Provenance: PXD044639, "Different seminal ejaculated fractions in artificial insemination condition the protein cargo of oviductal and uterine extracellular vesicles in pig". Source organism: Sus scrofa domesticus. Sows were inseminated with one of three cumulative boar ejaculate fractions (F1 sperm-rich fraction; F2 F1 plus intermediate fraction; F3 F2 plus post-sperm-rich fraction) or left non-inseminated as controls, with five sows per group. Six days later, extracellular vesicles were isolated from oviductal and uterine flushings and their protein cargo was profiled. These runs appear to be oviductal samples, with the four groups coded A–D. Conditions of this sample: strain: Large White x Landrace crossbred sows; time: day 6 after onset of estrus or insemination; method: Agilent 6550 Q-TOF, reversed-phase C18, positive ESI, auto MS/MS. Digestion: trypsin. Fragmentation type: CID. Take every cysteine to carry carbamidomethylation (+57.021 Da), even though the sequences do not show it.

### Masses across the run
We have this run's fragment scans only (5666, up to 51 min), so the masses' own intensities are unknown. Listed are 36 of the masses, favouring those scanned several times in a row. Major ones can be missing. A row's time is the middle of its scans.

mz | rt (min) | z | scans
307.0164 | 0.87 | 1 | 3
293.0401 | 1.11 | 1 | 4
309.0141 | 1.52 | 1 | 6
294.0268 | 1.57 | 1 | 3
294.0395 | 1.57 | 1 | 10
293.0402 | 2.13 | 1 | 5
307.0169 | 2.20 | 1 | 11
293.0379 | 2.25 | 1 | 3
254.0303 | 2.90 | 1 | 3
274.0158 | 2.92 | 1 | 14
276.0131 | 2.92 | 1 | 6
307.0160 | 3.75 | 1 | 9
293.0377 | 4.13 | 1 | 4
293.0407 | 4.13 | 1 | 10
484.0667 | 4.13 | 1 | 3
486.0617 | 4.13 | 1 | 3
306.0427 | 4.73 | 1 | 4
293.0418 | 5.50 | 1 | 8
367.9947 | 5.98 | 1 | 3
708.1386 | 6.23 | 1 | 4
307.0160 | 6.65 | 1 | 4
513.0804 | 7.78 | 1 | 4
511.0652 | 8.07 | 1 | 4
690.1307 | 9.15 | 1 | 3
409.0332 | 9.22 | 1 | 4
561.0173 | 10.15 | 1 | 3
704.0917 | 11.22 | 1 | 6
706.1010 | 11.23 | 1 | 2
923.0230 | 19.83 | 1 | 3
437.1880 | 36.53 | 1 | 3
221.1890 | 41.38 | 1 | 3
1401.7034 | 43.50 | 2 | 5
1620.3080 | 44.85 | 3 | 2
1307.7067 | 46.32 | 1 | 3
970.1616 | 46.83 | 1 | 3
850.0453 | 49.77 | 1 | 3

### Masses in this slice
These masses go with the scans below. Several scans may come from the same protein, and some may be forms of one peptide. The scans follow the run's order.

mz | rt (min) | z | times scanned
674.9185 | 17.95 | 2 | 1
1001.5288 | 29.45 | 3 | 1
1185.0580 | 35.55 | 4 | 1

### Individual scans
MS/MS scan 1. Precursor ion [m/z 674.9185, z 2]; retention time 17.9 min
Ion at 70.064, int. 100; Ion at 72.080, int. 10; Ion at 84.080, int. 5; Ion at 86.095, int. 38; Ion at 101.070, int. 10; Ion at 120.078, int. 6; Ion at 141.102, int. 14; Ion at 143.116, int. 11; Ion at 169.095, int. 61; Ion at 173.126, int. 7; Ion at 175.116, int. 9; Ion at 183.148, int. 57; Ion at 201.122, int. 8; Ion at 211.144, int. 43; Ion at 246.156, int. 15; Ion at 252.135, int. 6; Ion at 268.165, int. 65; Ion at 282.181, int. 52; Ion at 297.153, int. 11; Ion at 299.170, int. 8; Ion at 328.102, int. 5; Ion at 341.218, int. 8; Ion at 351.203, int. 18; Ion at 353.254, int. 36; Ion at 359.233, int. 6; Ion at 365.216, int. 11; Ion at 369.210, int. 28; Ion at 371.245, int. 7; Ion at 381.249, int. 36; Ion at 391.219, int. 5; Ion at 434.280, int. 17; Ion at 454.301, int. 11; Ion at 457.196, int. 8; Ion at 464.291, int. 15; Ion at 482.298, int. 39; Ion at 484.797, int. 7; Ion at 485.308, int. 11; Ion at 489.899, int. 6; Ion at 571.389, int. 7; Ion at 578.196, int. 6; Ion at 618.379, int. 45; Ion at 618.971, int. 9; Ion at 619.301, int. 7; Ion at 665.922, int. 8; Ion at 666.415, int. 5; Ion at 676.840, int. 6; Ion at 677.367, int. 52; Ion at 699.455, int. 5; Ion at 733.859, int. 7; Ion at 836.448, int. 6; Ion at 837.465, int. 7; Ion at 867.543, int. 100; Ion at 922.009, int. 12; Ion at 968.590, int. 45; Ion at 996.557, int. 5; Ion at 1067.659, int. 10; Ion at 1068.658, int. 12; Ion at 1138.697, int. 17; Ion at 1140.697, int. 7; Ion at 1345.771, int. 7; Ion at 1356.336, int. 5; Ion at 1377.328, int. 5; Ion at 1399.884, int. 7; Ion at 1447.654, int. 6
Annotation:
| m/z | ion |
|---|---|
| 70.064 | imm P |
| 72.080 | imm V |
| 86.095 | imm L/I |
| 101.070 | imm Q |
| 175.116 | y1 |
| 183.148 | a2 |
| 201.122 | int. VT |
| 211.144 | b2 |
| 246.156 | y2 |
| 268.165 | int. PAV |
| 282.181 | b3 |
| 341.218 | int. QIV |
| 353.254 | a4 |
| 369.210 | int. PAVT |
| 381.249 | b4 |
| 434.280 | y8^2+ |
| 454.301 | a5 |
| 464.291 | b5-H2O |
| 482.298 | b5 |
| 484.797 | y9^2+ |
| 571.389 | y5 |
| 618.379 | y12^2+ |
| 665.922 | p-H2O^2+ |
| 666.415 | p-NH3^2+ |
| 699.455 | y6 |
| 867.543 | y8 |
| 968.590 | y9 |
| 1067.659 | y10 |
| 1068.658 | y10 isotope |
| 1138.697 | y11 |
Match: LPAVTPAQIVIAR
Confidence in the match: 99%

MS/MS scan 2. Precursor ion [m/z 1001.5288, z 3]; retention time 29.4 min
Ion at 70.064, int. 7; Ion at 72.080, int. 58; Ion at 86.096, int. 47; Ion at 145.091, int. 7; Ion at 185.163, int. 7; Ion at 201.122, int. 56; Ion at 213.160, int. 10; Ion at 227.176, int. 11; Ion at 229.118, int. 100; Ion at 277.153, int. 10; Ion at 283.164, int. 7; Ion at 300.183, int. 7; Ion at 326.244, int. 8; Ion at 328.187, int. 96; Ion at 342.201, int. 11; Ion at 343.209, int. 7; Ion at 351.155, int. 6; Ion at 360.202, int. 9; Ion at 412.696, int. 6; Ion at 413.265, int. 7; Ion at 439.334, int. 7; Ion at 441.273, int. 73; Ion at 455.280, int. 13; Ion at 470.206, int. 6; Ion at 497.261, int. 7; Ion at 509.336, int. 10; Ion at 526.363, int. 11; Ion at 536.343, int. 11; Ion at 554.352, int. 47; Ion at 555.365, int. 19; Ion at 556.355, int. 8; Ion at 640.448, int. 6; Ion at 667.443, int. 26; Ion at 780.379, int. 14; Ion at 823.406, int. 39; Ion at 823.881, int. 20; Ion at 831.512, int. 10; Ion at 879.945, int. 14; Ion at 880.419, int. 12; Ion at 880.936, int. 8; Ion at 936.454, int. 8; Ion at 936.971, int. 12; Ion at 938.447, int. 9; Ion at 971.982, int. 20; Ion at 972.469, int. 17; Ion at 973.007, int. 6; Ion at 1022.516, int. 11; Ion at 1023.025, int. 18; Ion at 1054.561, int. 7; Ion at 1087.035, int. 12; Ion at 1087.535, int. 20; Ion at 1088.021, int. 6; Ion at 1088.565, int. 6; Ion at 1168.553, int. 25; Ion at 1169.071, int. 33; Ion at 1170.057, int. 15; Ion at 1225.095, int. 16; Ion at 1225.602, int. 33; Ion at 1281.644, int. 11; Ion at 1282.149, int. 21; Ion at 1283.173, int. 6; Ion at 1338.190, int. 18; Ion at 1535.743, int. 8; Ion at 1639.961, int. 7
Annotation:
| m/z | ion |
|---|---|
| 70.064 | imm P |
| 72.080 | imm V |
| 86.096 | imm L/I |
| 201.122 | a2 |
| 213.160 | int. LV |
| 227.176 | int. IL |
| 229.118 | b2 |
| 277.153 | int. LY |
| 326.244 | int. LVI |
| 328.187 | b3 |
| 360.202 | y3 |
| 441.273 | b4 |
| 497.261 | y4 |
| 526.363 | a5 |
| 536.343 | b5-H2O |
| 554.352 | b5 |
| 667.443 | b6 |
| 823.406 | y7 |
| 936.454 | y17^2+ |
| 938.447 | y8 |
| 971.982 | y18^2+ |
| 1022.516 | y19^2+ |
| 1023.025 | y19^2+ isotope |
| 1087.035 | y20^2+ |
| 1087.535 | y20^2+ isotope |
| 1168.553 | y21^2+ |
| 1225.095 | y22^2+ |
| 1225.602 | y22^2+ isotope |
| 1281.644 | y23^2+ |
| 1282.149 | y23^2+ isotope |
| 1338.190 | y24^2+ |
Match: DLVILLYETALLSSGFSLEDPQTHANR
Confidence in the match: 99%

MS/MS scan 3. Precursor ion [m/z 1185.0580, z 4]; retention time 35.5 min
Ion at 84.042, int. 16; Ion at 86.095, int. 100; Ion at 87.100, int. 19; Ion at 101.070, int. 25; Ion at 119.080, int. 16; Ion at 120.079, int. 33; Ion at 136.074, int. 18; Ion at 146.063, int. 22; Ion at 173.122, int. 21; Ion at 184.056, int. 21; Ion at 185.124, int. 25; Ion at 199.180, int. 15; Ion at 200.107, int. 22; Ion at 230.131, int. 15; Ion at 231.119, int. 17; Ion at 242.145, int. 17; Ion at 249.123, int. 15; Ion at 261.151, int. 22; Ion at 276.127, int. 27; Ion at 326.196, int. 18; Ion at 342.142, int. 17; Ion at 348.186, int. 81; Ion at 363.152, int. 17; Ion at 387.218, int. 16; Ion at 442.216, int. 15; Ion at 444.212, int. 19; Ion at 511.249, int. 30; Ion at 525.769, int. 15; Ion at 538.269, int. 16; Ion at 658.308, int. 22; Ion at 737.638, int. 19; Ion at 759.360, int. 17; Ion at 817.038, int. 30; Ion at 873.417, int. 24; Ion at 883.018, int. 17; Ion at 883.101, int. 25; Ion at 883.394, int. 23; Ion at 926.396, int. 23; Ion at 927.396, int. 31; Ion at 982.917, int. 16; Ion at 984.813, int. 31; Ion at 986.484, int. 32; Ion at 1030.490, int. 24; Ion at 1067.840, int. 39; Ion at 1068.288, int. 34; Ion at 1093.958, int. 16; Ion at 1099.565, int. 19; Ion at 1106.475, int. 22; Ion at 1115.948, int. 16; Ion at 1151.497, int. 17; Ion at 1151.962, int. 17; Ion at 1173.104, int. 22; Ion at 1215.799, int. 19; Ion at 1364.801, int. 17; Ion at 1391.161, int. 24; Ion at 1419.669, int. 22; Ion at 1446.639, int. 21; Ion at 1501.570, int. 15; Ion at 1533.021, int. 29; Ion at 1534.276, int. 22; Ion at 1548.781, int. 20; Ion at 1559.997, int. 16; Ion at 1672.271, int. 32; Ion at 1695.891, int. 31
Annotation:
| m/z | ion |
|---|---|
| 86.095 | imm L/I |
| 101.070 | imm Q |
| 120.079 | imm F |
| 136.074 | imm Y |
| 261.151 | y2 |
| 348.186 | y3 |
| 511.249 | y4 |
| 658.308 | y5 |
| 759.360 | y6 |
| 873.417 | y7 |
| 986.484 | y8 |
| 1099.565 | y9 |
Match: (ac)-PEETQTQDQPMEEEEVETFAFQAEIAQLM(ox)SLIINTFYSNK
Confidence in the match: 40%
Other possibilities: (ac)-PEETQTQDQPM(ox)EEEEVETFAFQAEIAQLMSLIINTFYSNK (20%)
The doubt is over which residue is modified.

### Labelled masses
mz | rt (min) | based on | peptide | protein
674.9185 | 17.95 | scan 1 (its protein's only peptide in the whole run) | LPAVTPAQIVIAR | RSPH4A (rests on one peptide)
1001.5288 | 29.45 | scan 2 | DLVILLYETALLSSGFSLEDPQTHANR | HSP90AA1
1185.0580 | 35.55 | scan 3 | (ac)-PEETQTQDQPMEEEEVETFAFQAEIAQLM(ox)SLIINTFYSNK (only a guess) | HSP90AA1, if the peptide is right